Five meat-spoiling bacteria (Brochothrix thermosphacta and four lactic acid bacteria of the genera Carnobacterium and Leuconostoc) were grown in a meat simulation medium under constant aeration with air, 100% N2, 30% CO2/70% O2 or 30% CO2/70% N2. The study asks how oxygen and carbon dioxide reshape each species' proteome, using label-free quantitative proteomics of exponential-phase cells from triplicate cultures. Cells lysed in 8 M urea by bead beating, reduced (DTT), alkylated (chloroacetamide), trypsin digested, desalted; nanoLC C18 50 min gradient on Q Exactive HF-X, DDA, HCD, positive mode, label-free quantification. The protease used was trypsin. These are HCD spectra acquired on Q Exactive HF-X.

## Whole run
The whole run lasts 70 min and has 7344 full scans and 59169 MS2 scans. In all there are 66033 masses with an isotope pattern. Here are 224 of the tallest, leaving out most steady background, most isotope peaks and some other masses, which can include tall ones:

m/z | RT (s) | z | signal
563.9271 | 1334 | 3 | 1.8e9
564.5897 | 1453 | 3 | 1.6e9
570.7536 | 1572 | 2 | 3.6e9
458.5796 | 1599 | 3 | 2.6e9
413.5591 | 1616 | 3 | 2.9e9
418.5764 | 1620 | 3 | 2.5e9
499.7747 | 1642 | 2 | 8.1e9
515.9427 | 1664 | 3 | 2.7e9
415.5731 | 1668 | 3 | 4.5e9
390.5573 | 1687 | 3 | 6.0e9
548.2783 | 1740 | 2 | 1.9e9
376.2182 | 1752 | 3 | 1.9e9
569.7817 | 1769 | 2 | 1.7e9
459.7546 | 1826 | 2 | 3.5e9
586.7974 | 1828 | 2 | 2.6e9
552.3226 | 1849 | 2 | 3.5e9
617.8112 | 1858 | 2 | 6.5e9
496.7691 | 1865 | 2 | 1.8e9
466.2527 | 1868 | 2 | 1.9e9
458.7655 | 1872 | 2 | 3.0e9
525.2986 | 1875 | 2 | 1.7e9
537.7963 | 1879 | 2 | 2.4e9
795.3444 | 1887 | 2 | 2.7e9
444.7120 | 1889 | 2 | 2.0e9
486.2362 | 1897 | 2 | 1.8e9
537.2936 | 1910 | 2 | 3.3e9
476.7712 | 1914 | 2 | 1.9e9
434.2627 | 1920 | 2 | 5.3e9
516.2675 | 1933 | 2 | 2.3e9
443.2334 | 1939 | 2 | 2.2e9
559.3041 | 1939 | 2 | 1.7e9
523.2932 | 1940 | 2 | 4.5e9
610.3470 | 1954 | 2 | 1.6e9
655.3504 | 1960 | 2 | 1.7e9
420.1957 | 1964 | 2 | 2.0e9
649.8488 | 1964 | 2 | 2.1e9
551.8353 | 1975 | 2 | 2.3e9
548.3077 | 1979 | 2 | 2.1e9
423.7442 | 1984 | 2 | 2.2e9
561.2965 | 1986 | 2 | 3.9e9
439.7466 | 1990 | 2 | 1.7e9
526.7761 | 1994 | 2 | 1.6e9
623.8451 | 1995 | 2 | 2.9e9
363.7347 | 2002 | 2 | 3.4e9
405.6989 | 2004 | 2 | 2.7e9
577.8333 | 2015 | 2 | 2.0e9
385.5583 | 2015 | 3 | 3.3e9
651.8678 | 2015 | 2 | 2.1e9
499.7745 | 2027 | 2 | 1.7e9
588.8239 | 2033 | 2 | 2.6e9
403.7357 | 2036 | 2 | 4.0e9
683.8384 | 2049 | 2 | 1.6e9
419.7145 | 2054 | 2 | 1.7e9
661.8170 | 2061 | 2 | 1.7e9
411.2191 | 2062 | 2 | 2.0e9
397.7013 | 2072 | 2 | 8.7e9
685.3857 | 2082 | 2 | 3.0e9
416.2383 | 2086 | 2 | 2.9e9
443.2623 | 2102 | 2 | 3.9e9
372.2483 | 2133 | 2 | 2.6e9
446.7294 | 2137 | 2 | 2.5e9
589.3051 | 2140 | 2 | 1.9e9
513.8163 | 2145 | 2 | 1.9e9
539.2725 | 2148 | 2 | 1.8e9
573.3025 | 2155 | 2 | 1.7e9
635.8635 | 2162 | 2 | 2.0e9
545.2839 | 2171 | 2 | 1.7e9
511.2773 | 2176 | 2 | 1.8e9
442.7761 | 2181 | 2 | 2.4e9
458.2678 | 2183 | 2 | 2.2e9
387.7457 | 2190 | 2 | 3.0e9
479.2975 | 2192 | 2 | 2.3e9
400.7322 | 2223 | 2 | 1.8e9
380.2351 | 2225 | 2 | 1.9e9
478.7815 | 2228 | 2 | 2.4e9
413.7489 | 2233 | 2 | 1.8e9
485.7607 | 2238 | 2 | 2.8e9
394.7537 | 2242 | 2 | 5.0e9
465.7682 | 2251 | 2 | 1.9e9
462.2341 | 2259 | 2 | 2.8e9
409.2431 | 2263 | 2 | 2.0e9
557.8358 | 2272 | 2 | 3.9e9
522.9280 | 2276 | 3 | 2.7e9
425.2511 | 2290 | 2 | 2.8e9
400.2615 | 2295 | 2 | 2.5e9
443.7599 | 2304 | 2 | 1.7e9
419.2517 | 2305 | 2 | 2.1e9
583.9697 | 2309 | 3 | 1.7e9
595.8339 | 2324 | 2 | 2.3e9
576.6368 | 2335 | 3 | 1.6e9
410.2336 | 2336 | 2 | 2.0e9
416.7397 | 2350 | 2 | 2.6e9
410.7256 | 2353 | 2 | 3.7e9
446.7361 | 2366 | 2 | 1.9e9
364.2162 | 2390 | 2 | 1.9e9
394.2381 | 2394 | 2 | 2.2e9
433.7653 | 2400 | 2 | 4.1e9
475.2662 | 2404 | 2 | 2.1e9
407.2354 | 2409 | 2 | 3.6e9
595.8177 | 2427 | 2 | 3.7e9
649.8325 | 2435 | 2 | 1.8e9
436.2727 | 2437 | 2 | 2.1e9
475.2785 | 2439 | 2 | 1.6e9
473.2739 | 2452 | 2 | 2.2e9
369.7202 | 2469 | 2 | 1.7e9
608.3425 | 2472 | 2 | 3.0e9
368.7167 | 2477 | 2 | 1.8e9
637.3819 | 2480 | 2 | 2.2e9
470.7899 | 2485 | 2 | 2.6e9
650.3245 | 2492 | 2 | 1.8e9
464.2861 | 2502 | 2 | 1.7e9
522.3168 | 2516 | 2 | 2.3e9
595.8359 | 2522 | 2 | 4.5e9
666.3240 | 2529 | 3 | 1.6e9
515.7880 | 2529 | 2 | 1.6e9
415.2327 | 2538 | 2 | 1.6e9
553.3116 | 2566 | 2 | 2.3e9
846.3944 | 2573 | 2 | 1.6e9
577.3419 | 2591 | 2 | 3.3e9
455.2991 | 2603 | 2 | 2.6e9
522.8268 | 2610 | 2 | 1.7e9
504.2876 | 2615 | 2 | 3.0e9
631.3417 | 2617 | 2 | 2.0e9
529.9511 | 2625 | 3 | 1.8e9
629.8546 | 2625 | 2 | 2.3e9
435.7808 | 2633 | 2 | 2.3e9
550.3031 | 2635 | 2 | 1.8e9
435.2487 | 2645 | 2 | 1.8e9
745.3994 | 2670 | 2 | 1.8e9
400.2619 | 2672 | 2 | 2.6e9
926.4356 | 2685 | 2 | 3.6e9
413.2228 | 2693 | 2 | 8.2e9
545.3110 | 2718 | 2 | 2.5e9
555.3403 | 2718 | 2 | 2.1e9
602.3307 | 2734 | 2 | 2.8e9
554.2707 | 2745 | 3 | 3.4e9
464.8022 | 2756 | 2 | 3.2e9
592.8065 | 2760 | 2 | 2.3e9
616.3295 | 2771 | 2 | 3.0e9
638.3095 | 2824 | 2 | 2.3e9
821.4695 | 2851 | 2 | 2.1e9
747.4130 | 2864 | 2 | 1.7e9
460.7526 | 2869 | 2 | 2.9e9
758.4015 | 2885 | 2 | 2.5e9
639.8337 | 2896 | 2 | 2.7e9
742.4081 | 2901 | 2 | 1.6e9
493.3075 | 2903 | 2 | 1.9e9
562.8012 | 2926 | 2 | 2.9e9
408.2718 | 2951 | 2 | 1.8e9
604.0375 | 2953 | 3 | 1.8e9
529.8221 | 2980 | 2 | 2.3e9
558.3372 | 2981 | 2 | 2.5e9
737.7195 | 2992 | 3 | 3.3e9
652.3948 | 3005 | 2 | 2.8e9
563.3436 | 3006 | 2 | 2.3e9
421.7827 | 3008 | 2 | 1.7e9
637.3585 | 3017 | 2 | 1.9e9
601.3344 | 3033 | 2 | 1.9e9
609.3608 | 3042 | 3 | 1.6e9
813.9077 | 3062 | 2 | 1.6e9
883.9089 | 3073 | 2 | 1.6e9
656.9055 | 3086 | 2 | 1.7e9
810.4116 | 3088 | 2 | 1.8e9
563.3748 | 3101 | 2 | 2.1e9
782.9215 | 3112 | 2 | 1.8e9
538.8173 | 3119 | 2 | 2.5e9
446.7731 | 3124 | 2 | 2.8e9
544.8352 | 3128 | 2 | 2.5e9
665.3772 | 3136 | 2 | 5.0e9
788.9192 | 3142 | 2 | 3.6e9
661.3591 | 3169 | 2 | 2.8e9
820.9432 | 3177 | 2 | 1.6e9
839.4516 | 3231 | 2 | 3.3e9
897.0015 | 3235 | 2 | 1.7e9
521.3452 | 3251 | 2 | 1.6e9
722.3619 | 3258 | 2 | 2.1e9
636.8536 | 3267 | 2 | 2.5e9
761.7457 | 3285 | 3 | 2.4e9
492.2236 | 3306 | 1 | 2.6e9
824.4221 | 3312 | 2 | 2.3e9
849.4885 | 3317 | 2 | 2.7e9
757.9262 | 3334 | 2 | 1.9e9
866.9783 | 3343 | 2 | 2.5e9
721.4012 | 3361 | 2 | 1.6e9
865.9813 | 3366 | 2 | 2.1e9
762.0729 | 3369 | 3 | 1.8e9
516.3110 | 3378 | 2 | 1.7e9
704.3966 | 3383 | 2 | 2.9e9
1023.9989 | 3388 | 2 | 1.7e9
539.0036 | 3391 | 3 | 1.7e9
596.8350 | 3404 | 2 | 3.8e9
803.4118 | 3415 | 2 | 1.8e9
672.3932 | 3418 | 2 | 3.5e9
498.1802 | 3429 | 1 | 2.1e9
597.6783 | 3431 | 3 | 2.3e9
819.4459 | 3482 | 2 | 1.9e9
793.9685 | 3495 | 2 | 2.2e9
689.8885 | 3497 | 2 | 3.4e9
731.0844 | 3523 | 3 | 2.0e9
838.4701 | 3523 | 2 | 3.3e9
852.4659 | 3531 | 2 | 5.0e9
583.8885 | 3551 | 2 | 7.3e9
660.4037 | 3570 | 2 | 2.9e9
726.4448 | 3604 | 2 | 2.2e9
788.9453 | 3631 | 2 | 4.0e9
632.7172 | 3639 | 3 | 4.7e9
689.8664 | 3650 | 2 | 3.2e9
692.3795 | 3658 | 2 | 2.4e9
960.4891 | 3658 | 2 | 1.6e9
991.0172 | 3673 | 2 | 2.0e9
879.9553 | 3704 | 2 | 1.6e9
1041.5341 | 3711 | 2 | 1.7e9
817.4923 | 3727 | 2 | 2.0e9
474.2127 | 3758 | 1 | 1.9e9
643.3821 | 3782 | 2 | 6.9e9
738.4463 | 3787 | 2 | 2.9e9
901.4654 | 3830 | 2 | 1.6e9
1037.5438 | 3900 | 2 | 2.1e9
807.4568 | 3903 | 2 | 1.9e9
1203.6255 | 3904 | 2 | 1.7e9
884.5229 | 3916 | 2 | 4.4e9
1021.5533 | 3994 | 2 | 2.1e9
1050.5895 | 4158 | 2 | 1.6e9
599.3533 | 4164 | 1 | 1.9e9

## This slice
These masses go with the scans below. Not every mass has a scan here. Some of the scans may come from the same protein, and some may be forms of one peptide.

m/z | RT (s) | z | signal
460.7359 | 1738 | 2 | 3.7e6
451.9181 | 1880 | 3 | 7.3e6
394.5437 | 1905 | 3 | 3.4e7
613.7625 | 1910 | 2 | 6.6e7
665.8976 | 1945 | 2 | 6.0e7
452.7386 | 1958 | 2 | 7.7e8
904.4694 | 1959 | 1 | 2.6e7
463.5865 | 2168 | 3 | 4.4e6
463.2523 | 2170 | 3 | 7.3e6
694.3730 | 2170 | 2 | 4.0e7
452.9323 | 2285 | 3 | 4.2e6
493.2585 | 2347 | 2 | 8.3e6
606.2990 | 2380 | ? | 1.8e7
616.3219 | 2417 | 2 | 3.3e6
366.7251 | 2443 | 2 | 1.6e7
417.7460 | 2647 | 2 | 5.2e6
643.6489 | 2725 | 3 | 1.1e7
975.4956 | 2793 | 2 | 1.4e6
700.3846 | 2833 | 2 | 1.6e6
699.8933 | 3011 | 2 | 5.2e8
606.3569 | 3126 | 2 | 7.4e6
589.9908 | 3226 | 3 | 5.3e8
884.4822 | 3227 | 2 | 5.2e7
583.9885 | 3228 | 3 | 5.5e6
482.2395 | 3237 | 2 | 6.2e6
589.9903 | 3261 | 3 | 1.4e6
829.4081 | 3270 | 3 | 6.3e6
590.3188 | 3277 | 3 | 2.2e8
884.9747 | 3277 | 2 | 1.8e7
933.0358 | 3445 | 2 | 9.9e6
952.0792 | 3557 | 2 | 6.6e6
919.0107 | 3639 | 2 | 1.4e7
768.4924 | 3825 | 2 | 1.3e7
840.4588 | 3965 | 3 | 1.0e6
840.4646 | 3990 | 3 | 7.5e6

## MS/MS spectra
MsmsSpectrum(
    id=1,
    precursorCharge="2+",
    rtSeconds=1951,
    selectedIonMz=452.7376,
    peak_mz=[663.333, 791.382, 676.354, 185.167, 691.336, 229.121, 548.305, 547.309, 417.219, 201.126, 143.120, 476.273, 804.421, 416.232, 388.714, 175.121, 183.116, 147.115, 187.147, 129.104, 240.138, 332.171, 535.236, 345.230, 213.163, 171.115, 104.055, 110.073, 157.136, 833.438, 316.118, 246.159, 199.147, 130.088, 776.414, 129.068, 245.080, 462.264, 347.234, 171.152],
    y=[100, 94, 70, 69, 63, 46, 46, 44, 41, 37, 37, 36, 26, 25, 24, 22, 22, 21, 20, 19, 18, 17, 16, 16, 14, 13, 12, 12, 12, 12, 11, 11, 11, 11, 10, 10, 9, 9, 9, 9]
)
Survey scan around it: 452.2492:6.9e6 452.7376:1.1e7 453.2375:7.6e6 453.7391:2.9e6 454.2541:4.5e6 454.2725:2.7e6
Fragment matches: 175.12 = y1 +R; 246.16 = y2 +A; 345.23 = y3 +V; 476.27 = y4 +M; 547.31 = y5 +A; 676.35 = y6 +E; 791.38 = y7 +D; 229.12 = b2 +ID; 201.13 = a2; 316.12 = int(DEA); 104.06 = imm(M)
Matches: {"IDEAMVAR": "very strong"}
Source protein: diacetyl reductase [(S)-acetoin forming] (butA, A0A2X0Q8Y0)
Probably mixed in: VLNDDSLK (2+), giving 147.12 = y1; 213.16 = b2; 347.23 = y3; 462.26 = y4; 691.34 = y6; 804.42 = y7

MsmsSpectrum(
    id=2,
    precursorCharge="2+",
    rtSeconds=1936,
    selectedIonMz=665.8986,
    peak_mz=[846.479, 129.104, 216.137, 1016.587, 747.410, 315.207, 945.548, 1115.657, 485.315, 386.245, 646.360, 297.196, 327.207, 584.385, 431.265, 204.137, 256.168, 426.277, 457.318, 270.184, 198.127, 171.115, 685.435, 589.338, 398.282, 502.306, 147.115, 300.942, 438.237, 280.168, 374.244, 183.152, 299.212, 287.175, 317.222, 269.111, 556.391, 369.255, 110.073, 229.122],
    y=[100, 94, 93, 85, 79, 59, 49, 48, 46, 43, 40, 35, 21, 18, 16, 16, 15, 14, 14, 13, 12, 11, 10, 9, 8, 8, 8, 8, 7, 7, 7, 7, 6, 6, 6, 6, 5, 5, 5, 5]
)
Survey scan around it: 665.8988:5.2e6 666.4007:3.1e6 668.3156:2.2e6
Fragment matches: 147.12 = y1 +K; 204.14 = y2 +G; 317.22 = y3 +L; 374.24 = y4 +G; 431.27 = y5 +G; 502.31 = y6 +A; 589.34 = y7 +S; 646.36 = y8 +G; 747.41 = y9 +T; 846.48 = y10 +V; 945.55 = y11 +V; 1016.59 = y12 +A; 1115.66 = y13 +V; 216.14 = b2 +SK; 315.21 = b3 +V; 386.25 = b4 +A; 485.32 = b5 +V; 584.39 = b6 +V; 685.44 = b7 +T; 129.10 = y1-H2O; 299.21 = y3-H2O; 198.13 = b2-H2O; 297.20 = b3-H2O; 457.32 = a5; 556.39 = a6; 171.12 = int(VA); 270.18 = int(VAV); 369.26 = int(VAVV); 398.28 = int(KVAV)
Matches: {"SKVAVVTGSAGGLGK": "very strong"}
Source protein: diacetyl reductase [(S)-acetoin forming] (butA, A0A2X0Q8Y0)

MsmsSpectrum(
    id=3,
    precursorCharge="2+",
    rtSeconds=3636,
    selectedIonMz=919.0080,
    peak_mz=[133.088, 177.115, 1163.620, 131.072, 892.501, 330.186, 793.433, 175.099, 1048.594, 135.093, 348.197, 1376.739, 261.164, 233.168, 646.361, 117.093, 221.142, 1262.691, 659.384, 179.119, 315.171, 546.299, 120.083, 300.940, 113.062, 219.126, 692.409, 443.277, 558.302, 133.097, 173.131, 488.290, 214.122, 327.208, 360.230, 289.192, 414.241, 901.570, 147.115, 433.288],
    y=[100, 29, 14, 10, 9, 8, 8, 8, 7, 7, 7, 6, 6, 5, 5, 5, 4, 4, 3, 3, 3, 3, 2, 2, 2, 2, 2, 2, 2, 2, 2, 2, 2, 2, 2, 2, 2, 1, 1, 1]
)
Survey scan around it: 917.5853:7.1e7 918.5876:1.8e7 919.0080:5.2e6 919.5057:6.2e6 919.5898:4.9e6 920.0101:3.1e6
Fragment matches: 147.12 = y1 +K; 289.19 = y3 +AA; 360.23 = y4 +A; 488.29 = y5 +Q; 646.36 = y7 +GT; 793.43 = y8 +F; 892.50 = y9 +V; 1048.59 = y11 +GV; 1163.62 = y12 +N(+0.98); 1262.69 = y13 +V; 1376.74 = y14 +N; 261.16 = b2 +LF; 348.20 = b3 +S; 330.19 = b3-H2O; 558.30 = b5-NH3; 233.17 = a2; 214.12 = int(AAA); 315.17 = int(SIN); 327.21 = int(INV); 414.24 = int(SINV); 120.08 = imm(F)
Matches: {"LFSINVN(+0.98)GVVFGTQAAAK": "very strong"}
Source protein: diacetyl reductase [(S)-acetoin forming] (butA, A0A2X0Q8Y0)

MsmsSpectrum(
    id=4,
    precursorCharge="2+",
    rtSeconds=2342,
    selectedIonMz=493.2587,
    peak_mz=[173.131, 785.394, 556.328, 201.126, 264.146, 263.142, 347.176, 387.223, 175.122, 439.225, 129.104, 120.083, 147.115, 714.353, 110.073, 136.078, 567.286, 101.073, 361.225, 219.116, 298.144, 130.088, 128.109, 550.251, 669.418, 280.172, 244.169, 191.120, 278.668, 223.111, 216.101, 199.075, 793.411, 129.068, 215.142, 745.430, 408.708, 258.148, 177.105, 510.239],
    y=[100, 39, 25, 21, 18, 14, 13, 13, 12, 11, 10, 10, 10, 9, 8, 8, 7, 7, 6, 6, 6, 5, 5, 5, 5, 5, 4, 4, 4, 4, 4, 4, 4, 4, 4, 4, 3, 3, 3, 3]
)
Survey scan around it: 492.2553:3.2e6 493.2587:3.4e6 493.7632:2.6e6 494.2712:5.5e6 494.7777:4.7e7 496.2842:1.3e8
Fragment matches: 147.12 = y1 +K; 439.23 = y3 +YE; 567.29 = y4 +Q; 714.35 = y5 +F; 785.39 = y6 +A; 201.13 = b2 +SI; 129.10 = y1-H2O; 130.09 = y1-NH3; 258.15 = y2-H2O; 173.13 = a2; 244.17 = a3; 191.12 = int(AF-CO); 219.12 = int(AF); 347.18 = int(AFQ); 510.24 = int(AFQY); 101.07 = imm(Q); 120.08 = imm(F); 136.08 = imm(Y)
Matches: {"SIAFQYEK": "very strong"}
Source protein: Cobalt ABC transporter ATP-binding protein (CNY62_07715, A0A1D2LWQ2)

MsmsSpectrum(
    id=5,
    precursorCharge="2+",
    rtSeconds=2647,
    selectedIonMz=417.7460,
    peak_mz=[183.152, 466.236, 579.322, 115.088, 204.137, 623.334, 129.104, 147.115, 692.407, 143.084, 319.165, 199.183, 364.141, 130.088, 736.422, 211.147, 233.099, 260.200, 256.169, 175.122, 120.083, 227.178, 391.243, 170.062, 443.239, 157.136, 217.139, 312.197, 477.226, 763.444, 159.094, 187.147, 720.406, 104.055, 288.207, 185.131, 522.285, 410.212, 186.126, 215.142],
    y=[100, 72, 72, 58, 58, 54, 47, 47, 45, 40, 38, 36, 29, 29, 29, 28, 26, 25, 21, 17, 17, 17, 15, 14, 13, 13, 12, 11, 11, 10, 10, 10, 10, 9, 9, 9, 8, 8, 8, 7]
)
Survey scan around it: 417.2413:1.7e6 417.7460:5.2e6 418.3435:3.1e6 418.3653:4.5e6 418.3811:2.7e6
Fragment matches: 147.12 = y1 +K; 204.14 = y2 +G; 319.17 = y3 +D; 466.24 = y4 +F; 579.32 = y5 +L; 692.41 = y6 +L; 763.44 = y7 +A; 143.08 = b2 +AA; 256.17 = b3 +L; 129.10 = y1-H2O; 130.09 = y1-NH3; 186.13 = y2-H2O; 115.09 = a2; 157.14 = int(AL-CO); 185.13 = int(AL); 199.18 = int(LL-CO); 227.18 = int(LL); 120.08 = imm(F)
Matches: {"AALLFDGK": "very strong"}
Source protein: Cobalt ABC transporter ATP-binding protein (CNY62_07715, A0A1D2LWQ2)

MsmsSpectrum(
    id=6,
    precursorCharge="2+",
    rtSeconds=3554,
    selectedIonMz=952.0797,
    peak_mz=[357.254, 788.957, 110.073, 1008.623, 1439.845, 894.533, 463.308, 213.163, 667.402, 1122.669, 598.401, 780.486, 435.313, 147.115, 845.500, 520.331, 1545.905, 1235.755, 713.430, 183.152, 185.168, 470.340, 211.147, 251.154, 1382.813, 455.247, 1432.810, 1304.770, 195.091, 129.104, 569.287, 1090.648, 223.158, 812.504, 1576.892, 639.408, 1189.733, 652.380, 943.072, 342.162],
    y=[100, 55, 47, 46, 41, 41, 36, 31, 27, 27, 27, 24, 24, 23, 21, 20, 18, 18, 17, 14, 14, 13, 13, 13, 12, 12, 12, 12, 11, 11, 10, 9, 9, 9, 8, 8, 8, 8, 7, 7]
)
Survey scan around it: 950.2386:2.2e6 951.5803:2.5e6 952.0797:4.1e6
Fragment matches: -
Matches: no reliable match

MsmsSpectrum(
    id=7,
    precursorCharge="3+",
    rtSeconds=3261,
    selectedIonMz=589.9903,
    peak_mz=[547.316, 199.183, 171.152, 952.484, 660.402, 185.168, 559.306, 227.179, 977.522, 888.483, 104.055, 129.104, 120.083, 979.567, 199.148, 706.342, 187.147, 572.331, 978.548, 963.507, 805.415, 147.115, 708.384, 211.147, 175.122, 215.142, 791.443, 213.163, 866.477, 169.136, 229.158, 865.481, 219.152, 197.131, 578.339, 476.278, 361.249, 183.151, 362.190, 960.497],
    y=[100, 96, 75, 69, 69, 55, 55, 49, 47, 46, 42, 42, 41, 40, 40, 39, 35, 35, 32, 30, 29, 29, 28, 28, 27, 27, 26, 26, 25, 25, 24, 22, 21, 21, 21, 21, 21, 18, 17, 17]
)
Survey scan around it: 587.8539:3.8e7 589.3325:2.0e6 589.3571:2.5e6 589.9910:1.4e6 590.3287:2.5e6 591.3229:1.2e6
Fragment matches: 147.12 = y1 +K; 361.25 = y3 +TL; 476.28 = y4 +D; 547.32 = y5 +A; 660.40 = y6 +L; 791.44 = y7 +M; 213.16 = b2 +LV; 578.34 = b5 +LHD; 977.52 = b9; 129.10 = y1-H2O; 960.50 = b9-NH3; 185.17 = a2; 104.06 = imm(M)
Matches: {"LVLHDINGDMLADTLK": "very strong"}
Source protein: diacetyl reductase [(S)-acetoin forming] (butA, A0A2X0Q8Y0)

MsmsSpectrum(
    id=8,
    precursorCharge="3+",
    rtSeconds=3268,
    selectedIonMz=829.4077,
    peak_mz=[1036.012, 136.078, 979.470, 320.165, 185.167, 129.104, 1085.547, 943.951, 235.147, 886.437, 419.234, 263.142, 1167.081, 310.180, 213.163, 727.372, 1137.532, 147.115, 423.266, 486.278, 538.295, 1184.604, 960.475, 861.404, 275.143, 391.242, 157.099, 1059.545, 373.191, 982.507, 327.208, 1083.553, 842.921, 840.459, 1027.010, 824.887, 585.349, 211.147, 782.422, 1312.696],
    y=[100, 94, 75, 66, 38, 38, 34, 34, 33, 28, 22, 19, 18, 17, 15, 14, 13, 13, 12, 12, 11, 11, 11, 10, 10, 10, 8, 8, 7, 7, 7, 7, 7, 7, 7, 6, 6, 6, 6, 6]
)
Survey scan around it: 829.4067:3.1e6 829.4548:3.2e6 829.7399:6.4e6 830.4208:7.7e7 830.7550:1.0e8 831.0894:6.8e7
Fragment matches: 147.12 = y1 +K; 727.37 = y7; 840.46 = y8 +L; 1137.53 = y21++; 213.16 = b2 +VI; 327.21 = b3 +N; 129.10 = y1-H2O; 310.18 = b3-NH3; 185.17 = a2; 136.08 = imm(Y)
Matches: {"VINAC(+57.02)SIAGHEAYEMLGTYSATK": "strong"}
Source protein: diacetyl reductase [(S)-acetoin forming] (butA, A0A2X0Q8Y0)
Probably mixed in: IPFQLVVGDEEVANK (2+), giving 211.15 = b2; 486.28 = b4; 861.40 = y8; 960.48 = y9; 1059.55 = y10

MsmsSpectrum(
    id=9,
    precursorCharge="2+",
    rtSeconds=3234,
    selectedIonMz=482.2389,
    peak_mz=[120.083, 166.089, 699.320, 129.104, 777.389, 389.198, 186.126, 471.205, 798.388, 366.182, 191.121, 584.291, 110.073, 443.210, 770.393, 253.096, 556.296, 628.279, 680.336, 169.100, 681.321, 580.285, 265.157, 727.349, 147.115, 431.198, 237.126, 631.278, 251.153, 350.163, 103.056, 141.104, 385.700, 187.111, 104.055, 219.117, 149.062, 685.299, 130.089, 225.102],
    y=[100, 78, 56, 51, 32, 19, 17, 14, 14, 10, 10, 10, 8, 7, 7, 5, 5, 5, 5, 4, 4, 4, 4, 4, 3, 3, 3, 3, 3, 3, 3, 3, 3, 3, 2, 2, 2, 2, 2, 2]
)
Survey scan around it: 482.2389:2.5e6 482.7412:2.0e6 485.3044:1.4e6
Fragment matches: 166.09 = y1 +F; 265.16 = y2 +V; 219.12 = b2 +AF; 471.21 = b4 +DH; 584.29 = b5 +I; 699.32 = b6 +D; 350.16 = b6++; 798.39 = b7 +V; 727.35 = y6-H2O; 191.12 = a2; 443.21 = a4; 556.30 = a5; 770.39 = a7; 225.10 = int(DH-CO); 251.15 = int(HI); 253.10 = int(DH); 366.18 = int(DHI); 110.07 = imm(H); 120.08 = imm(F)
Matches: {"AFDHIDVF": "very strong"}
Source protein: diacetyl reductase [(S)-acetoin forming] (butA, A0A2X0Q8Y0)

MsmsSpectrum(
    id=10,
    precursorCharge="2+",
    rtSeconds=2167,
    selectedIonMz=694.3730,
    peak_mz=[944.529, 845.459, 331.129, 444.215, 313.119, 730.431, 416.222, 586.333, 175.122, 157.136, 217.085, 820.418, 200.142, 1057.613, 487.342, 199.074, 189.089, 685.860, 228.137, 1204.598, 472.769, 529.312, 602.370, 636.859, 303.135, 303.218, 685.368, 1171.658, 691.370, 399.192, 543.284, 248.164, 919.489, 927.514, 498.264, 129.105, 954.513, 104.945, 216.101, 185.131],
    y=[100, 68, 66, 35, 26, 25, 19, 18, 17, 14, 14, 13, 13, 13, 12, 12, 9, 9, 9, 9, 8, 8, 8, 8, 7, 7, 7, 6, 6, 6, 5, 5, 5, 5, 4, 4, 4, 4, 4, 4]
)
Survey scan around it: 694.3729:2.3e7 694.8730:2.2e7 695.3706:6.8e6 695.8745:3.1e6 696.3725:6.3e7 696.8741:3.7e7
Fragment matches: 175.12 = y1 +R; 303.22 = y2 +K; 487.34 = y4 +AL; 602.37 = y5 +D; 730.43 = y6 +Q; 845.46 = y7 +D; 944.53 = y8 +V; 472.77 = y8++; 1057.61 = y9 +I; 529.31 = y9++; 1171.66 = y10 +N; 586.33 = y10++; 636.86 = y11++ +T; 217.09 = b2 +DT; 331.13 = b3 +N; 444.22 = b4 +I; 543.28 = b5 +V; 199.07 = b2-H2O; 313.12 = b3-H2O; 189.09 = a2; 303.14 = a3; 416.22 = a4; 685.37 = prec-H2O++; 685.86 = prec-NH3++; 200.14 = int(NI-CO); 216.10 = int(TN); 228.14 = int(NI)
Matches: {"DTNIVDQDALKR": "very strong"}
Source protein: Phosphotransferase system (PTS) N-acetylglucosamine-specific enzyme IICB component (nagP, A0A2X0QM51)
Probably mixed in: AIGNNVETNLDTK (2+), giving 185.13 = b2; 248.16 = y2; 691.37 = y6; 820.42 = y7; 919.49 = y8; 1204.60 = y11

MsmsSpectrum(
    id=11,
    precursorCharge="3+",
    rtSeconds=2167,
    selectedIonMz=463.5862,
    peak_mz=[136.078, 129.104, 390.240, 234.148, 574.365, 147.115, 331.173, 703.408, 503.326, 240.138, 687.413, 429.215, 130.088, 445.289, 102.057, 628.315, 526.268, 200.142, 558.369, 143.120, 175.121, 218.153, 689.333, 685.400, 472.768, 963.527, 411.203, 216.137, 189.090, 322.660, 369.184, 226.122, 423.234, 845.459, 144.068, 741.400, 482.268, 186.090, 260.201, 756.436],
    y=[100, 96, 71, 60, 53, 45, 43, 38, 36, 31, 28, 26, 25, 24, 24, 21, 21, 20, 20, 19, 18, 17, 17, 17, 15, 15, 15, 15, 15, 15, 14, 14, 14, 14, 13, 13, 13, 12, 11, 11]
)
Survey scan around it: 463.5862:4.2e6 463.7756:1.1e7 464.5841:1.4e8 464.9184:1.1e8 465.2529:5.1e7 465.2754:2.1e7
Fragment matches: 175.12 = y1 +R; 845.46 = y7; 423.23 = y7++; 472.77 = y8++ +V; 200.14 = y3-NH3++; 189.09 = a2
Matches: {"DTNIVDQDALKR picked at isotope +1": "very weak"}
Source protein: Phosphotransferase system (PTS) N-acetylglucosamine-specific enzyme IICB component (nagP, A0A2X0QM51), if the peptide is right

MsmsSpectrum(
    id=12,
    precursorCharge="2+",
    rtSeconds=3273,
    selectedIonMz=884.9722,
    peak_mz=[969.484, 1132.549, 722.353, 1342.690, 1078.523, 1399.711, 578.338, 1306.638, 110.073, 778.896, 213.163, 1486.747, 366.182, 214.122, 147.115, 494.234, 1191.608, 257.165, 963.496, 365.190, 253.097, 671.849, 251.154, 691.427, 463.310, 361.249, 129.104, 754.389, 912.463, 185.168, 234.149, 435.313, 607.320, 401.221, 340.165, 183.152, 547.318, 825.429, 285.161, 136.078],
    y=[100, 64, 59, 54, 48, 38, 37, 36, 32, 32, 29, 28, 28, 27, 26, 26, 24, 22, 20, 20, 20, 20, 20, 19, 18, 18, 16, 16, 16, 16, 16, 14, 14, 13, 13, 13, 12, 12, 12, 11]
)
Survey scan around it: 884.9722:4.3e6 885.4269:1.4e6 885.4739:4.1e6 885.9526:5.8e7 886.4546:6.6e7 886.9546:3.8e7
Against scan 7, the neutral mass is about 0.98 Da heavier. Shared peaks include scan 7's b2, b5, y1, y3 and y5.
Fragment matches: 147.12 = y1 +K; 361.25 = y3 +TL; 547.32 = y5 +AD; 963.50 = y9; 1078.52 = y10 +N(+0.98); 1191.61 = y11 +I; 1306.64 = y12 +D; 722.35 = y13++ +H; 778.90 = y14++ +L; 213.16 = b2 +LV; 463.31 = b4 +LH; 578.34 = b5 +D; 691.43 = b6 +I; 129.10 = y1-H2O; 185.17 = a2; 435.31 = a4; 251.15 = int(LH); 253.10 = int(HD); 366.18 = int(LHD); 110.07 = imm(H)
Matches: {"LVLHDIN(+0.98)GDMLADTLK": "very strong"}
Source protein: diacetyl reductase [(S)-acetoin forming] (butA, A0A2X0Q8Y0)

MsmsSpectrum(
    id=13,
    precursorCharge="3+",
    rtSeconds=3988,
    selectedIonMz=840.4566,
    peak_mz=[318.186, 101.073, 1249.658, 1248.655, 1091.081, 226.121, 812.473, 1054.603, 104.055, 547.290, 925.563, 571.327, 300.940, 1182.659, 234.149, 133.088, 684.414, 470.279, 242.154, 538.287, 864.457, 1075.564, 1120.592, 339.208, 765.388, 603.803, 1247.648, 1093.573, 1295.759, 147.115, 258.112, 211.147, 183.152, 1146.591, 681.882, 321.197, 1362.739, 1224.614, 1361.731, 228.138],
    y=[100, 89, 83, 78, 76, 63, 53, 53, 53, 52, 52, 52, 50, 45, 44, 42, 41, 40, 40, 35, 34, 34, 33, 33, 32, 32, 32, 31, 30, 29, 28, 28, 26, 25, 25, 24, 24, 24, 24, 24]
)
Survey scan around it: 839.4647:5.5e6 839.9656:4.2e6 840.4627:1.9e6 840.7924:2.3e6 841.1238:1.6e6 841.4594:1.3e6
Fragment matches: 147.12 = y1 +K; 234.15 = y2 +S; 470.28 = y4 +HV; 571.33 = y5 +T; 684.41 = y6 +I; 812.47 = y7 +Q; 925.56 = y8 +L; 1054.60 = y9 +E; 1182.66 = y10 +Q; 1295.76 = y11 +L; 1091.08 = y19++; 211.15 = b2 +LP; 339.21 = b3 +Q; 765.39 = b7; 864.46 = b8 +V; 1093.57 = b10 +QT; 1224.61 = b11 +M; 1146.59 = y20-NH3++; 321.20 = b3-H2O; 547.29 = b5-H2O; 1075.56 = b10-H2O; 183.15 = a2; 226.12 = int(PQ); 228.14 = int(VQ); 242.15 = int(LQ); 258.11 = int(QE); 101.07 = imm(Q); 104.06 = imm(M)
Matches: {"LPQPEEAVQTMLQELQITHVSK": "very strong"}
Source protein: Cobalt ABC transporter ATP-binding protein (CNY62_07715, A0A1D2LWQ2)

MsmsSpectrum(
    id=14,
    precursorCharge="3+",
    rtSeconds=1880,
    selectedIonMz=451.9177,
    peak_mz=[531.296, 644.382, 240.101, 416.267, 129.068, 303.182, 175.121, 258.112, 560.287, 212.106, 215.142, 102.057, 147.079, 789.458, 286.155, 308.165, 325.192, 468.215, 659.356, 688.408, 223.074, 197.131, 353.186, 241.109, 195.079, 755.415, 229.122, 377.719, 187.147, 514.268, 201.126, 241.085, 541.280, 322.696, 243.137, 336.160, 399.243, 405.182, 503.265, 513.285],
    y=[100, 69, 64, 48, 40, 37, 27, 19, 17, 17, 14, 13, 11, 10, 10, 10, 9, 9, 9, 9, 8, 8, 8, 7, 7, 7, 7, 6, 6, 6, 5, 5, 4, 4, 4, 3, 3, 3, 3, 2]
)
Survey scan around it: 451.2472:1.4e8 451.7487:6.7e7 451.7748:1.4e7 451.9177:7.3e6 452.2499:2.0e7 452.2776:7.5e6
Fragment matches: -
Matches: not identified

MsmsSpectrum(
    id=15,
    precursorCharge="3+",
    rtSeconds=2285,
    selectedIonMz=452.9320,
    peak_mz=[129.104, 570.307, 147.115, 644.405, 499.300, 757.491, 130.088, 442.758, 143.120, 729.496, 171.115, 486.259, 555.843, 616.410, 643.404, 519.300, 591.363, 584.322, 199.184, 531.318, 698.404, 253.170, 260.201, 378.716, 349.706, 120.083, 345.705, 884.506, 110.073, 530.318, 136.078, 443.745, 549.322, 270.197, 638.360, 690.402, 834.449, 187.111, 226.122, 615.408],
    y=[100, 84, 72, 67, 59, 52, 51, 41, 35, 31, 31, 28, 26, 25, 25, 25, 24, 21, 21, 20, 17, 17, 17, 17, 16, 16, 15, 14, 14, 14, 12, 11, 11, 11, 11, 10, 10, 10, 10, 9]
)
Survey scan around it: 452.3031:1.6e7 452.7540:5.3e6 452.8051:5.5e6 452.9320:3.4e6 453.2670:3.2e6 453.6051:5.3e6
Fragment matches: -
Matches: none found

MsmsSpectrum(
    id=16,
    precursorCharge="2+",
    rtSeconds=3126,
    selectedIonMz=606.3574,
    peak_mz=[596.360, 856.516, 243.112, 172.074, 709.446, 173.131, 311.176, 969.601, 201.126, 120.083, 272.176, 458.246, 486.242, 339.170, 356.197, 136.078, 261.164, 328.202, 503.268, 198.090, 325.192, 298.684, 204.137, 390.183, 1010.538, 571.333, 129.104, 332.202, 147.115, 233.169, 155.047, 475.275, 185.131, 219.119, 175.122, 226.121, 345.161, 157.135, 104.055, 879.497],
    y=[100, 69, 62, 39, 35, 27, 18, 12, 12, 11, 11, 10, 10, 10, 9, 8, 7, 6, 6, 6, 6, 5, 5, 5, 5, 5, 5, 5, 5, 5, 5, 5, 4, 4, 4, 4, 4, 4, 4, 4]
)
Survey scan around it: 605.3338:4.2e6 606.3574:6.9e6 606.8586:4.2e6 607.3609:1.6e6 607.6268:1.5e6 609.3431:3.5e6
Fragment matches: 175.12 = y1 +R; 272.18 = y2 +P; 596.36 = y5 +PQV; 298.68 = y5++; 709.45 = y6 +I; 856.52 = y7 +F; 969.60 = y8 +L; 172.07 = b2 +GN; 243.11 = b3 +A; 356.20 = b4 +L; 503.27 = b5 +F; 155.05 = b2-NH3; 339.17 = b4-NH3; 486.24 = b5-NH3; 328.20 = a4; 475.28 = a5; 157.14 = int(AL-CO); 185.13 = int(AL); 226.12 = int(PQ); 233.17 = int(LF-CO); 261.16 = int(LF); 325.19 = int(PQV); 332.20 = int(ALF); 120.08 = imm(F)
Matches: {"GNALFIPQVPR": "very strong"}
Source protein: Cobalt ABC transporter ATP-binding protein (CNY62_07715, A0A1D2LWQ2)

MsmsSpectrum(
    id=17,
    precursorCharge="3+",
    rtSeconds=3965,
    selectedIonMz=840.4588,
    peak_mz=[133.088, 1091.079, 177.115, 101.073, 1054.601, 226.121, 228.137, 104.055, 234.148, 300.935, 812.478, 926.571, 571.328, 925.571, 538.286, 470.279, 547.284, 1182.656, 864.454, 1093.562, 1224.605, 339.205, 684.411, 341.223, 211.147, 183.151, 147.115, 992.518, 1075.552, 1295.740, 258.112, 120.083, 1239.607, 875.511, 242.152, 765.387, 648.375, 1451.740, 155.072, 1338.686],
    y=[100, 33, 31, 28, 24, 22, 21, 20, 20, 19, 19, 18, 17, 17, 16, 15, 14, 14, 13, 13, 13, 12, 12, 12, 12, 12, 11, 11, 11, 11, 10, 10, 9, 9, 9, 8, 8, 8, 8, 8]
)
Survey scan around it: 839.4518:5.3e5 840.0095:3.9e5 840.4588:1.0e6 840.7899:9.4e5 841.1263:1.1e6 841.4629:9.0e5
Same precursor as scan 13 and at about the same time. The peaks in common include that scan's y5, y6, y7, y8, y9, y10, y11 and y19++.
Fragment matches: 147.12 = y1 +K; 234.15 = y2 +S; 470.28 = y4 +HV; 571.33 = y5 +T; 684.41 = y6 +I; 812.48 = y7 +Q; 925.57 = y8 +L; 1054.60 = y9 +E; 1182.66 = y10 +Q; 1295.74 = y11 +L; 648.38 = y11++; 1091.08 = y19++; 211.15 = b2 +LP; 339.21 = b3 +Q; 765.39 = b7; 864.45 = b8 +V; 992.52 = b9 +Q; 1093.56 = b10 +T; 1224.61 = b11 +M; 1075.55 = b10-H2O; 183.15 = a2; 226.12 = int(PQ); 228.14 = int(VQ); 242.15 = int(LQ); 258.11 = int(QE); 101.07 = imm(Q); 104.06 = imm(M); 926.57 = y8 M+1
Matches: {"LPQPEEAVQTMLQELQITHVSK": "strong"}
Source protein: Cobalt ABC transporter ATP-binding protein (CNY62_07715, A0A1D2LWQ2)

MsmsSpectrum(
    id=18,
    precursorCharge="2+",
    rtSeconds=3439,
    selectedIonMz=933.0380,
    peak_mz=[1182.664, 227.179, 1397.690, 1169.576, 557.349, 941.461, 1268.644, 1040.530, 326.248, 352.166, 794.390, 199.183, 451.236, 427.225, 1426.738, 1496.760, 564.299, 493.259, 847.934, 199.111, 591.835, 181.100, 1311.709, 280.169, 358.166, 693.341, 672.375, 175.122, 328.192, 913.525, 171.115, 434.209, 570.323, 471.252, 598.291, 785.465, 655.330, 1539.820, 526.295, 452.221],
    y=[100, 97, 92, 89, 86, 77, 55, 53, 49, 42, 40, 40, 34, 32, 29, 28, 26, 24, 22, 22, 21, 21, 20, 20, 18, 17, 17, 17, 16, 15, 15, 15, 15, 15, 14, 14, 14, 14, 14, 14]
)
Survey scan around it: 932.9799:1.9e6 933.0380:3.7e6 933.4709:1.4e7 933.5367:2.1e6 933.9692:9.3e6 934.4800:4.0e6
Fragment matches: 175.12 = y1 +R; 557.35 = y5; 672.38 = y6 +D; 785.47 = y7 +L; 913.53 = y8 +Q; 1182.66 = y11 +PTA; 591.84 = y11++; 1311.71 = y12 +E; 1426.74 = y13 +D; 1539.82 = y14 +L; 227.18 = b2 +LL; 326.25 = b3 +V; 199.18 = a2; 328.19 = int(VLD); 358.17 = int(LDE)
Matches: {"LLVLDEPTAQLDPIATR": "very strong"}
Source protein: Cobalt ABC transporter ATP-binding protein (CNY62_07715, A0A1D2LWQ2)
Probably mixed in: GNPTVEVEVFTEAGGFGR (2+), giving 493.26 = y5; 564.30 = y6; 598.29 = b6; 693.34 = y7; 794.39 = y8; 941.46 = y9; 1040.53 = y10; 1169.58 = y11; 1268.64 = y12; 1397.69 = y13; 1496.76 = y14

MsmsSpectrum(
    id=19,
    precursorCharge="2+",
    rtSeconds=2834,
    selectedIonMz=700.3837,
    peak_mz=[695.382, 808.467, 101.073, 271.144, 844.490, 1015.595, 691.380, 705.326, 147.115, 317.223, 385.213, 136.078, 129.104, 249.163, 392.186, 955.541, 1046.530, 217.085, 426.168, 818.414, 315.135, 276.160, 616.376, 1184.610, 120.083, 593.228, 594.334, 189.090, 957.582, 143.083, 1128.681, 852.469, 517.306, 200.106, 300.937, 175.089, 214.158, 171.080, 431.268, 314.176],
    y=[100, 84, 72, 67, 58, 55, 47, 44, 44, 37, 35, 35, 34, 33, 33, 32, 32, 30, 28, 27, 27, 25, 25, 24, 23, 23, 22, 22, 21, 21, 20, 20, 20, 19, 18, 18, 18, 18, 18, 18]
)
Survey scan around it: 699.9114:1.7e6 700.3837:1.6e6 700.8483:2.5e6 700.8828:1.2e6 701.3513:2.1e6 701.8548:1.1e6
Fragment matches: 147.12 = y1 +K; 317.22 = y3 +AV; 517.31 = y5 +AE; 616.38 = y6 +V; 844.49 = y8 +N(+0.98)L; 957.58 = y9 +L; 200.11 = b2 +QA; 315.14 = b3 +D; 129.10 = y1-H2O; 426.17 = b4-NH3; 101.07 = a1; 691.38 = prec-H2O++
Matches: {"QADQLN(+0.98)LVAEAVK": "strong"}
Source protein: diacetyl reductase [(S)-acetoin forming] (butA, A0A2X0Q8Y0)

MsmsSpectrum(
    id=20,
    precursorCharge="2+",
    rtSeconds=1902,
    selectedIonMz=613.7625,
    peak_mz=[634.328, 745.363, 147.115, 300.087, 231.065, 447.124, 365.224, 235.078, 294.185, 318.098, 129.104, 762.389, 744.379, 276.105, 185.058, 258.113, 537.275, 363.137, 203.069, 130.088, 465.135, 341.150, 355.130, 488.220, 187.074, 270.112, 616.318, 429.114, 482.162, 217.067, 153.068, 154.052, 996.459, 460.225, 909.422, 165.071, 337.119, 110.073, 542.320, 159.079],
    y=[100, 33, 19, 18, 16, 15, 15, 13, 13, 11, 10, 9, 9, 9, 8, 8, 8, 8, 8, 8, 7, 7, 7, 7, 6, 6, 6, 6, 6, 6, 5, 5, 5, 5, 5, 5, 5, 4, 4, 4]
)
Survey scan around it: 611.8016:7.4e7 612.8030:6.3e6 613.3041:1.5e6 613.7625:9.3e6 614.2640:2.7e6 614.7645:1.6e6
Fragment matches: 147.12 = y1 +K; 294.19 = y2 +F; 365.22 = y3 +A; 537.28 = y5 +GD; 634.33 = y6 +P; 762.39 = y7 +Q; 909.42 = y8 +M(+15.99); 996.46 = y9 +S; 231.07 = b2 +DD; 318.10 = b3 +S; 465.14 = b4 +M(+15.99); 129.10 = y1-H2O; 130.09 = y1-NH3; 616.32 = y6-H2O; 744.38 = y7-H2O; 745.36 = y7-NH3; 300.09 = b3-H2O; 447.12 = b4-H2O; 203.07 = a2; 159.08 = int(DA-CO); 187.07 = int(DA); 217.07 = int(SM(+15.99)-H2O); 235.08 = int(SM(+15.99)); 270.11 = int(PGD); 276.11 = int(M(+15.99)Q); 341.15 = int(PGDA); 363.14 = int(SM(+15.99)Q); 488.22 = int(PGDAF)
Matches: {"DDSM(+15.99)QPGDAFK": "very strong"}
Source protein: diacetyl reductase [(S)-acetoin forming] (butA, A0A2X0Q8Y0)

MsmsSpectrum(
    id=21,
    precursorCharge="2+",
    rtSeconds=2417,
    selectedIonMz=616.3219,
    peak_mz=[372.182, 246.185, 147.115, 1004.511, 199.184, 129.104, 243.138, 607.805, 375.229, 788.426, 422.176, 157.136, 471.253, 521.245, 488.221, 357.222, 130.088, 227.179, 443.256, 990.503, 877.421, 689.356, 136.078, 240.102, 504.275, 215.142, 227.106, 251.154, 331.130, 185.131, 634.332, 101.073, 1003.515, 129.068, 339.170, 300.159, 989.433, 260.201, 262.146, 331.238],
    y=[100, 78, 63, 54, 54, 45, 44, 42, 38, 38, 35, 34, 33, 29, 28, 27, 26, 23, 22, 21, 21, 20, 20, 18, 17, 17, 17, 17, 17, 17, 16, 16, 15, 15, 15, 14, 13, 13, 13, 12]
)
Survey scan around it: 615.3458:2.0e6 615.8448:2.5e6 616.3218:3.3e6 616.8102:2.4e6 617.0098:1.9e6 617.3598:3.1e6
Relative to scan 10, this peptide measures about 156.10 Da lighter. The peaks in common include scan 10's b3. Shifted by that mass: scan 10's y2 to 147.12 (y1 here), y4 to 331.24 (y3 here), y7 to 689.36 (y6 here), y8 to 788.43 (y7 here).
Fragment matches: 147.12 = y1 +K; 260.20 = y2 +L; 331.24 = y3 +A; 689.36 = y6 +DQD; 788.43 = y7 +V; 331.13 = b3 +DTN; 129.10 = y1-H2O; 130.09 = y1-NH3; 607.81 = prec-NH3++; 101.07 = imm(Q)
Matches: {"DTNIVDQDALK": "very strong"}
Source protein: Phosphotransferase system (PTS) N-acetylglucosamine-specific enzyme IICB component (nagP, A0A2X0QM51)
Probably mixed in: QNLDQIVC(+57.02)DK (2+), giving 262.15 = y2; 422.18 = y3; 521.25 = y4; 634.33 = y5; 877.42 = y7; 990.50 = y8

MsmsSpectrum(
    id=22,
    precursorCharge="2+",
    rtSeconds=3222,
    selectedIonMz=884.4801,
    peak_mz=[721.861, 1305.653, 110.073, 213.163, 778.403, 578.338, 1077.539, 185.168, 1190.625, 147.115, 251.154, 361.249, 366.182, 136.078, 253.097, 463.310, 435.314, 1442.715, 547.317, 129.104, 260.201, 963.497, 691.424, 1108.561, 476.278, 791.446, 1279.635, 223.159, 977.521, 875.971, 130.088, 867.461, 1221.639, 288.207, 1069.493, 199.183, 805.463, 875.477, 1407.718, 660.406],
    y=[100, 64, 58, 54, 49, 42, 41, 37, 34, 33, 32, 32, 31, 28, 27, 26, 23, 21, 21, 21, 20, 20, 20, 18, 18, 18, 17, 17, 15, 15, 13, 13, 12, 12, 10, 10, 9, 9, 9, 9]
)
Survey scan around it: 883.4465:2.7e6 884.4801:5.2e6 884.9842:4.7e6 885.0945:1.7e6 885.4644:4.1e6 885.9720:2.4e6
The same neutral mass as scan 7, at another charge. Recurring here: that scan's b5, b9, y1, y3, y4, y5, y6 and y7.
Fragment matches: 147.12 = y1 +K; 260.20 = y2 +L; 361.25 = y3 +T; 476.28 = y4 +D; 547.32 = y5 +A; 660.41 = y6 +L; 791.45 = y7 +M; 963.50 = y9 +GD; 1077.54 = y10 +N; 1190.63 = y11 +I; 1305.65 = y12 +D; 1442.72 = y13 +H; 721.86 = y13++; 778.40 = y14++ +L; 213.16 = b2 +LV; 463.31 = b4 +LH; 578.34 = b5 +D; 691.42 = b6 +I; 805.46 = b7 +N; 977.52 = b9 +GD; 1108.56 = b10 +M; 1221.64 = b11 +L; 1407.72 = b13 +AD; 129.10 = y1-H2O; 130.09 = y1-NH3; 185.17 = a2; 435.31 = a4; 875.48 = prec-H2O++; 875.97 = prec-NH3++; 223.16 = int(LH-CO); 251.15 = int(LH); 253.10 = int(HD); 366.18 = int(LHD); 110.07 = imm(H)
Matches: {"LVLHDINGDMLADTLK": "very strong"}
Source protein: diacetyl reductase [(S)-acetoin forming] (butA, A0A2X0Q8Y0)

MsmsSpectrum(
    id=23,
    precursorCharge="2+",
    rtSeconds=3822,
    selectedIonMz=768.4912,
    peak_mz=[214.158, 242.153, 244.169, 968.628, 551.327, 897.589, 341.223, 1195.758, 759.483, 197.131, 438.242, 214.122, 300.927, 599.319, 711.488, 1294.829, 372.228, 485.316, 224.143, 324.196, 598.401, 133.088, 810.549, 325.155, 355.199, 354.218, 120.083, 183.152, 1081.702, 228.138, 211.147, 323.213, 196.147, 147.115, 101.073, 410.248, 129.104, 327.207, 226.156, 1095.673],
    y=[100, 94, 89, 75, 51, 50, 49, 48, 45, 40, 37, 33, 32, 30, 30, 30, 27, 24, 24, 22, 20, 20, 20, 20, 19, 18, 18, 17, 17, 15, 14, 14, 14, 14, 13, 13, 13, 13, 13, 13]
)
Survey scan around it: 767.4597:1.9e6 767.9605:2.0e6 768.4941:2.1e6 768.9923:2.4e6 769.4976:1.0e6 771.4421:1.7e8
Fragment matches: 147.12 = y1 +K; 244.17 = y2 +P; 372.23 = y3 +Q; 485.32 = y4 +L; 598.40 = y5 +I; 711.49 = y6 +L; 810.55 = y7 +V; 897.59 = y8 +S; 968.63 = y9 +A; 1195.76 = y11 +NL; 1294.83 = y12 +V; 242.15 = b2 +QL; 341.22 = b3 +V; 129.10 = y1-H2O; 226.16 = y2-H2O; 354.22 = y3-H2O; 355.20 = y3-NH3; 224.14 = b2-H2O; 323.21 = b3-H2O; 324.20 = b3-NH3; 438.24 = b4-NH3; 551.33 = b5-NH3; 101.07 = a1; 214.16 = a2; 759.48 = prec-H2O++; 214.12 = int(VN); 228.14 = int(NL); 327.21 = int(LVN)
Matches: {"QLVNLASVLILQPK": "very strong"}
Source protein: Cobalt ABC transporter ATP-binding protein (CNY62_07715, A0A1D2LWQ2)

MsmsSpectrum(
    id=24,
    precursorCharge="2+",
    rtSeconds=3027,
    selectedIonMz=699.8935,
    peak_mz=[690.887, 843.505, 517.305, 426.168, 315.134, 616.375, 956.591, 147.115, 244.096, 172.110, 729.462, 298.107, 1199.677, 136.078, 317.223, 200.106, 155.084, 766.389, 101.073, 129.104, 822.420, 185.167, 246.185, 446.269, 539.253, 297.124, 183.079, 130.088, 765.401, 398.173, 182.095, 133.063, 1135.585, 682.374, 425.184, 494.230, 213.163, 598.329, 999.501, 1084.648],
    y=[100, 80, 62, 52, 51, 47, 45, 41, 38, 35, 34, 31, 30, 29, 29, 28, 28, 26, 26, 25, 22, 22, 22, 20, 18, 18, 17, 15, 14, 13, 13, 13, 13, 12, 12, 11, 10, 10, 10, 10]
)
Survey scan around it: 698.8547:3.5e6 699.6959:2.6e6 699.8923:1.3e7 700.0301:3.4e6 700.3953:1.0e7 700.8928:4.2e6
Relative to scan 19, the neutral mass is about 0.98 Da lighter. The peaks in common include that scan's b2, b3, y1, y3, y5 and y6. Moved by the same mass: that scan's y8 to 843.51, y9 to 956.59.
Fragment matches: 147.12 = y1 +K; 246.19 = y2 +V; 317.22 = y3 +A; 446.27 = y4 +E; 517.31 = y5 +A; 616.38 = y6 +V; 729.46 = y7 +L; 843.51 = y8 +N; 956.59 = y9 +L; 1084.65 = y10 +Q; 1199.68 = y11 +D; 200.11 = b2 +QA; 315.13 = b3 +D; 129.10 = y1-H2O; 130.09 = y1-NH3; 182.10 = b2-H2O; 183.08 = b2-NH3; 297.12 = b3-H2O; 298.11 = b3-NH3; 425.18 = b4-H2O; 426.17 = b4-NH3; 539.25 = b5-NH3; 765.40 = b7-H2O; 766.39 = b7-NH3; 1135.59 = b11-H2O; 101.07 = a1; 172.11 = a2; 690.89 = prec-H2O++; 185.17 = int(LV-CO); 213.16 = int(LV); 244.10 = int(DQ)
Matches: {"QADQLNLVAEAVK": "very strong"}
Source protein: diacetyl reductase [(S)-acetoin forming] (butA, A0A2X0Q8Y0)

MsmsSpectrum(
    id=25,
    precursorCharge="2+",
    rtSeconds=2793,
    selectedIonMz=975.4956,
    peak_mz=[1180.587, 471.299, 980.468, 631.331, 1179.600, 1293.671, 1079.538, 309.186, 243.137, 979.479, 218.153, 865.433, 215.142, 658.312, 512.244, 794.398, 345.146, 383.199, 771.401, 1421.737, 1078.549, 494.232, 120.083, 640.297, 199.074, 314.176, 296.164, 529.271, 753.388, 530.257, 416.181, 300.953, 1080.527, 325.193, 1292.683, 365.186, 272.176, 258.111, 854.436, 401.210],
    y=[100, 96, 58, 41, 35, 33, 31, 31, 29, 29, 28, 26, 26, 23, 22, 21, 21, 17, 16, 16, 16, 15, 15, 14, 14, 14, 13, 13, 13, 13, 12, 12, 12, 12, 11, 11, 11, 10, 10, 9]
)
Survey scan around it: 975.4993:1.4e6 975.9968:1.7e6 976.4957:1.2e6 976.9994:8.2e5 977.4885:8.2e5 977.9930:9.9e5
Fragment matches: 218.15 = y2 +AK; 471.30 = y5 +PGV; 631.33 = y6 +C(+57.02); 794.40 = y7 +Y; 865.43 = y8 +A; 979.48 = y9 +N; 1078.55 = y10 +V; 1179.60 = y11 +T; 1292.68 = y12 +I; 854.44 = y16++; 243.14 = b2 +EL; 314.18 = b3 +A; 401.21 = b4 +S; 530.26 = b5 +E; 658.31 = b6 +Q; 771.40 = b7 +I; 296.16 = b3-H2O; 383.20 = b4-H2O; 512.24 = b5-H2O; 640.30 = b6-H2O; 753.39 = b7-H2O; 215.14 = a2; 258.11 = int(EQ); 325.19 = int(PGVA); 345.15 = int(SEQ); 416.18 = int(ASEQ)
Matches: {"ELASEQITVNAYC(+57.02)PGVAK": "very strong"}
Source protein: diacetyl reductase [(S)-acetoin forming] (butA, A0A2X0Q8Y0)

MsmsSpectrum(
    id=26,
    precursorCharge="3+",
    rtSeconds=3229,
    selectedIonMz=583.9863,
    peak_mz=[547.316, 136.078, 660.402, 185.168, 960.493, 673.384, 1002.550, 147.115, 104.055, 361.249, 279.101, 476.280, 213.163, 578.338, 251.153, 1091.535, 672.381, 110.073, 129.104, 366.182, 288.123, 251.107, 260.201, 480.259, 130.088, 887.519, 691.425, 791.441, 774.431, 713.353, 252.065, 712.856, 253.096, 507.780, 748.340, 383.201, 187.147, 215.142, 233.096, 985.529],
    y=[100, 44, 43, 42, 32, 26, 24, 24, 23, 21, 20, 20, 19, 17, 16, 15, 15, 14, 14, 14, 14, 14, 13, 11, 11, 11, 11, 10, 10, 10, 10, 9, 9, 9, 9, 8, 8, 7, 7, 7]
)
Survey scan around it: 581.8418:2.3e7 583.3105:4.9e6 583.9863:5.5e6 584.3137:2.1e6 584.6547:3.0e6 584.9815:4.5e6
Relative to scan 22, this peptide measures about 18.01 Da lighter. Shared peaks include that scan's b6, y1, y2, y3, y4, y5, y6 and y7. Shifted by that mass, divided by the ion's charge: scan 22's y13++ to 712.86.
Fragment matches: 147.12 = y1 +K; 260.20 = y2 +L; 361.25 = y3 +T; 476.28 = y4 +D; 547.32 = y5 +A; 660.40 = y6 +L; 791.44 = y7 +M; 712.86 = y13++; 213.16 = b2 +LV; 578.34 = b5 +LHD; 691.43 = b6 +I; 480.26 = b9++ +NGD(-18.01); 129.10 = y1-H2O; 130.09 = y1-NH3; 185.17 = a2; 187.15 = int(TL-CO); 215.14 = int(TL); 251.15 = int(LH); 253.10 = int(HD); 288.12 = int(ADT); 366.18 = int(LHD); 104.06 = imm(M); 110.07 = imm(H); 713.35 = y13++ M+1
Matches: {"LVLHDINGD(-18.01)MLADTLK": "strong"}
Source protein: diacetyl reductase [(S)-acetoin forming] (butA, A0A2X0Q8Y0)

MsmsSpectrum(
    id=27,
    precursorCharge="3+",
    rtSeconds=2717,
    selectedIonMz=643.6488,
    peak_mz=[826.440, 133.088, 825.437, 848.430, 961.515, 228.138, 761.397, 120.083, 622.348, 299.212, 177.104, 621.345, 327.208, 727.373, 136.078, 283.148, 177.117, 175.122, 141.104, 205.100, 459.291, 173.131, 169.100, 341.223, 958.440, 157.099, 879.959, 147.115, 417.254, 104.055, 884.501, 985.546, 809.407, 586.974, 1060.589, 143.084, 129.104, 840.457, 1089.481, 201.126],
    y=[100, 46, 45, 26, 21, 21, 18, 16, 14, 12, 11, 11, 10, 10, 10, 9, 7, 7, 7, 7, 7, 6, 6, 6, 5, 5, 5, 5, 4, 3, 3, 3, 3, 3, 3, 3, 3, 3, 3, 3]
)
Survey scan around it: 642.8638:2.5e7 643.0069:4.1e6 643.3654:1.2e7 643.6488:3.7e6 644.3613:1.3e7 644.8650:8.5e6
Compared with scan 8, the neutral mass is about 557.28 Da lighter. Recurring here: scan 8's y1, y7 and y8.
Fragment matches: 147.12 = y1 +K; 727.37 = y7; 840.46 = y8 +L; 201.13 = b2 +SI; 958.44 = b9; 1089.48 = b10 +M; 129.10 = y1-H2O; 173.13 = a2; 104.06 = imm(M); 136.08 = imm(Y)
Matches: {"SIAGHEAYEMLGTYSATK": "strong"}
Source protein: diacetyl reductase [(S)-acetoin forming] (butA, A0A2X0Q8Y0)

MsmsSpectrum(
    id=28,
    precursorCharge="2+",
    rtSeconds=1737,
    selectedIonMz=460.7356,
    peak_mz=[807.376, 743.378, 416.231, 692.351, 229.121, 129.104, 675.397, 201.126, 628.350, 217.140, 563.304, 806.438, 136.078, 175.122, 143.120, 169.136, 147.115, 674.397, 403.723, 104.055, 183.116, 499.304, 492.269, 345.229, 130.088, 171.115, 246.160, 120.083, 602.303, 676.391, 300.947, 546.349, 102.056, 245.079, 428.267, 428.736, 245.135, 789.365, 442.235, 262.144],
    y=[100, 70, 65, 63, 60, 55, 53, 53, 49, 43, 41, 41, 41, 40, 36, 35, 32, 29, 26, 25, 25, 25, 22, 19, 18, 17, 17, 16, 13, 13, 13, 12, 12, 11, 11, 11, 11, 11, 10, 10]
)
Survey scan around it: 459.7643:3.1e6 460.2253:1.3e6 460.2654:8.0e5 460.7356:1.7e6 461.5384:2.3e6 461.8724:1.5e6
Relative to scan 1, this peptide measures about 16.00 Da heavier. Recurring here: that scan's b2, y1, y2 and y3. Moved by the same mass: scan 1's y4 to 492.27, y5 to 563.30, y6 to 692.35, y7 to 807.38.
Fragment matches: 175.12 = y1 +R; 246.16 = y2 +A; 345.23 = y3 +V; 492.27 = y4 +M(+15.99); 563.30 = y5 +A; 692.35 = y6 +E; 807.38 = y7 +D; 229.12 = b2 +ID; 428.27 = y4-CH4SO; 499.30 = y5-CH4SO; 628.35 = y6-CH4SO; 743.38 = y7-CH4SO; 789.37 = y7-H2O; 201.13 = a2; 428.74 = prec-CH4SO++; 102.06 = imm(E); 104.06 = imm(M)
Matches: {"IDEAM(+15.99)VAR": "very strong"}
Source protein: diacetyl reductase [(S)-acetoin forming] (butA, A0A2X0Q8Y0)

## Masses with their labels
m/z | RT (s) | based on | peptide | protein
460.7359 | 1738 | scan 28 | IDEAM(+15.99)VAR | butA
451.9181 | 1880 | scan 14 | unknown | -
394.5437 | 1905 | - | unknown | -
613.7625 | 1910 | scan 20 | DDSM(+15.99)QPGDAFK | butA
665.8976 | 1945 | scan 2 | SKVAVVTGSAGGLGK | butA
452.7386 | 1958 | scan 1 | IDEAMVAR | butA
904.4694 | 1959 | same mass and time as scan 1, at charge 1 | IDEAMVAR | butA
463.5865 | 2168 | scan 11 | DTNIVDQDALKR picked at isotope +1 (only a guess) | nagP, if the peptide is right
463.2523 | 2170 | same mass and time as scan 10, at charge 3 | DTNIVDQDALKR | nagP
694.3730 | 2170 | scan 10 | DTNIVDQDALKR | nagP
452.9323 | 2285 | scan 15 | unknown | -
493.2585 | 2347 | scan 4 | SIAFQYEK | Cobalt ABC transporter ATP-binding protein (A0A1D2LWQ2)
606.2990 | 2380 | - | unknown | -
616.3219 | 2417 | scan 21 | DTNIVDQDALK | nagP
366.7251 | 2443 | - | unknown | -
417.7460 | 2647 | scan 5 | AALLFDGK | Cobalt ABC transporter ATP-binding protein (A0A1D2LWQ2)
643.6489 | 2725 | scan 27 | SIAGHEAYEMLGTYSATK | butA
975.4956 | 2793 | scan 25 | ELASEQITVNAYC(+57.02)PGVAK | butA
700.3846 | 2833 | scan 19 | QADQLN(+0.98)LVAEAVK | butA
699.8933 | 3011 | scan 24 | QADQLNLVAEAVK | butA
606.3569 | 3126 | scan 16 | GNALFIPQVPR | Cobalt ABC transporter ATP-binding protein (A0A1D2LWQ2)
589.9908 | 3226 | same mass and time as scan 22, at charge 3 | LVLHDINGDMLADTLK | butA
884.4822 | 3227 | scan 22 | LVLHDINGDMLADTLK | butA
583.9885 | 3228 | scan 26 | LVLHDINGD(-18.01)MLADTLK | butA
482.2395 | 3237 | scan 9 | AFDHIDVF | butA
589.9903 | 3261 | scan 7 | LVLHDINGDMLADTLK | butA
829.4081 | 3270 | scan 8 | VINAC(+57.02)SIAGHEAYEMLGTYSATK | butA
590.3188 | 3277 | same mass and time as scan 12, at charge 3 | LVLHDIN(+0.98)GDMLADTLK | butA
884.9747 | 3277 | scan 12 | LVLHDIN(+0.98)GDMLADTLK | butA
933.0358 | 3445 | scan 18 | LLVLDEPTAQLDPIATR | Cobalt ABC transporter ATP-binding protein (A0A1D2LWQ2)
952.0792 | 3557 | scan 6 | unknown | -
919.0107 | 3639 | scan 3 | LFSINVN(+0.98)GVVFGTQAAAK | butA
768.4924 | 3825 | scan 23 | QLVNLASVLILQPK | Cobalt ABC transporter ATP-binding protein (A0A1D2LWQ2)
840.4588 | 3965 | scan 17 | LPQPEEAVQTMLQELQITHVSK | Cobalt ABC transporter ATP-binding protein (A0A1D2LWQ2)
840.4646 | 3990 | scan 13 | LPQPEEAVQTMLQELQITHVSK | Cobalt ABC transporter ATP-binding protein (A0A1D2LWQ2)

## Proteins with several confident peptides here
- Scans 1, 2, 3, 7, 8, 9, 12, 19, 20, 22, 24, 25, 26, 27 and 28: 10 peptides of diacetyl reductase [(S)-acetoin forming] (butA, A0A2X0Q8Y0). These scans cover residues 2-16, 29-44, 63-83, 106-123, 134-156, 169-186 and 193-211 of its 257 residues.
- Scans 4, 5, 13, 16, 17, 18 and 23: 6 peptides of Cobalt ABC transporter ATP-binding protein (CNY62_07715, A0A1D2LWQ2). These scans cover residues 149-179, 239-249, 297-304, 399-420 and 495-502 of its 551 residues.
- Scans 10 and 21: 2 peptides of Phosphotransferase system (PTS) N-acetylglucosamine-specific enzyme IICB component (nagP, A0A2X0QM51). These scans cover residues 420-431 of its 466 residues. Scan 11 may belong here too.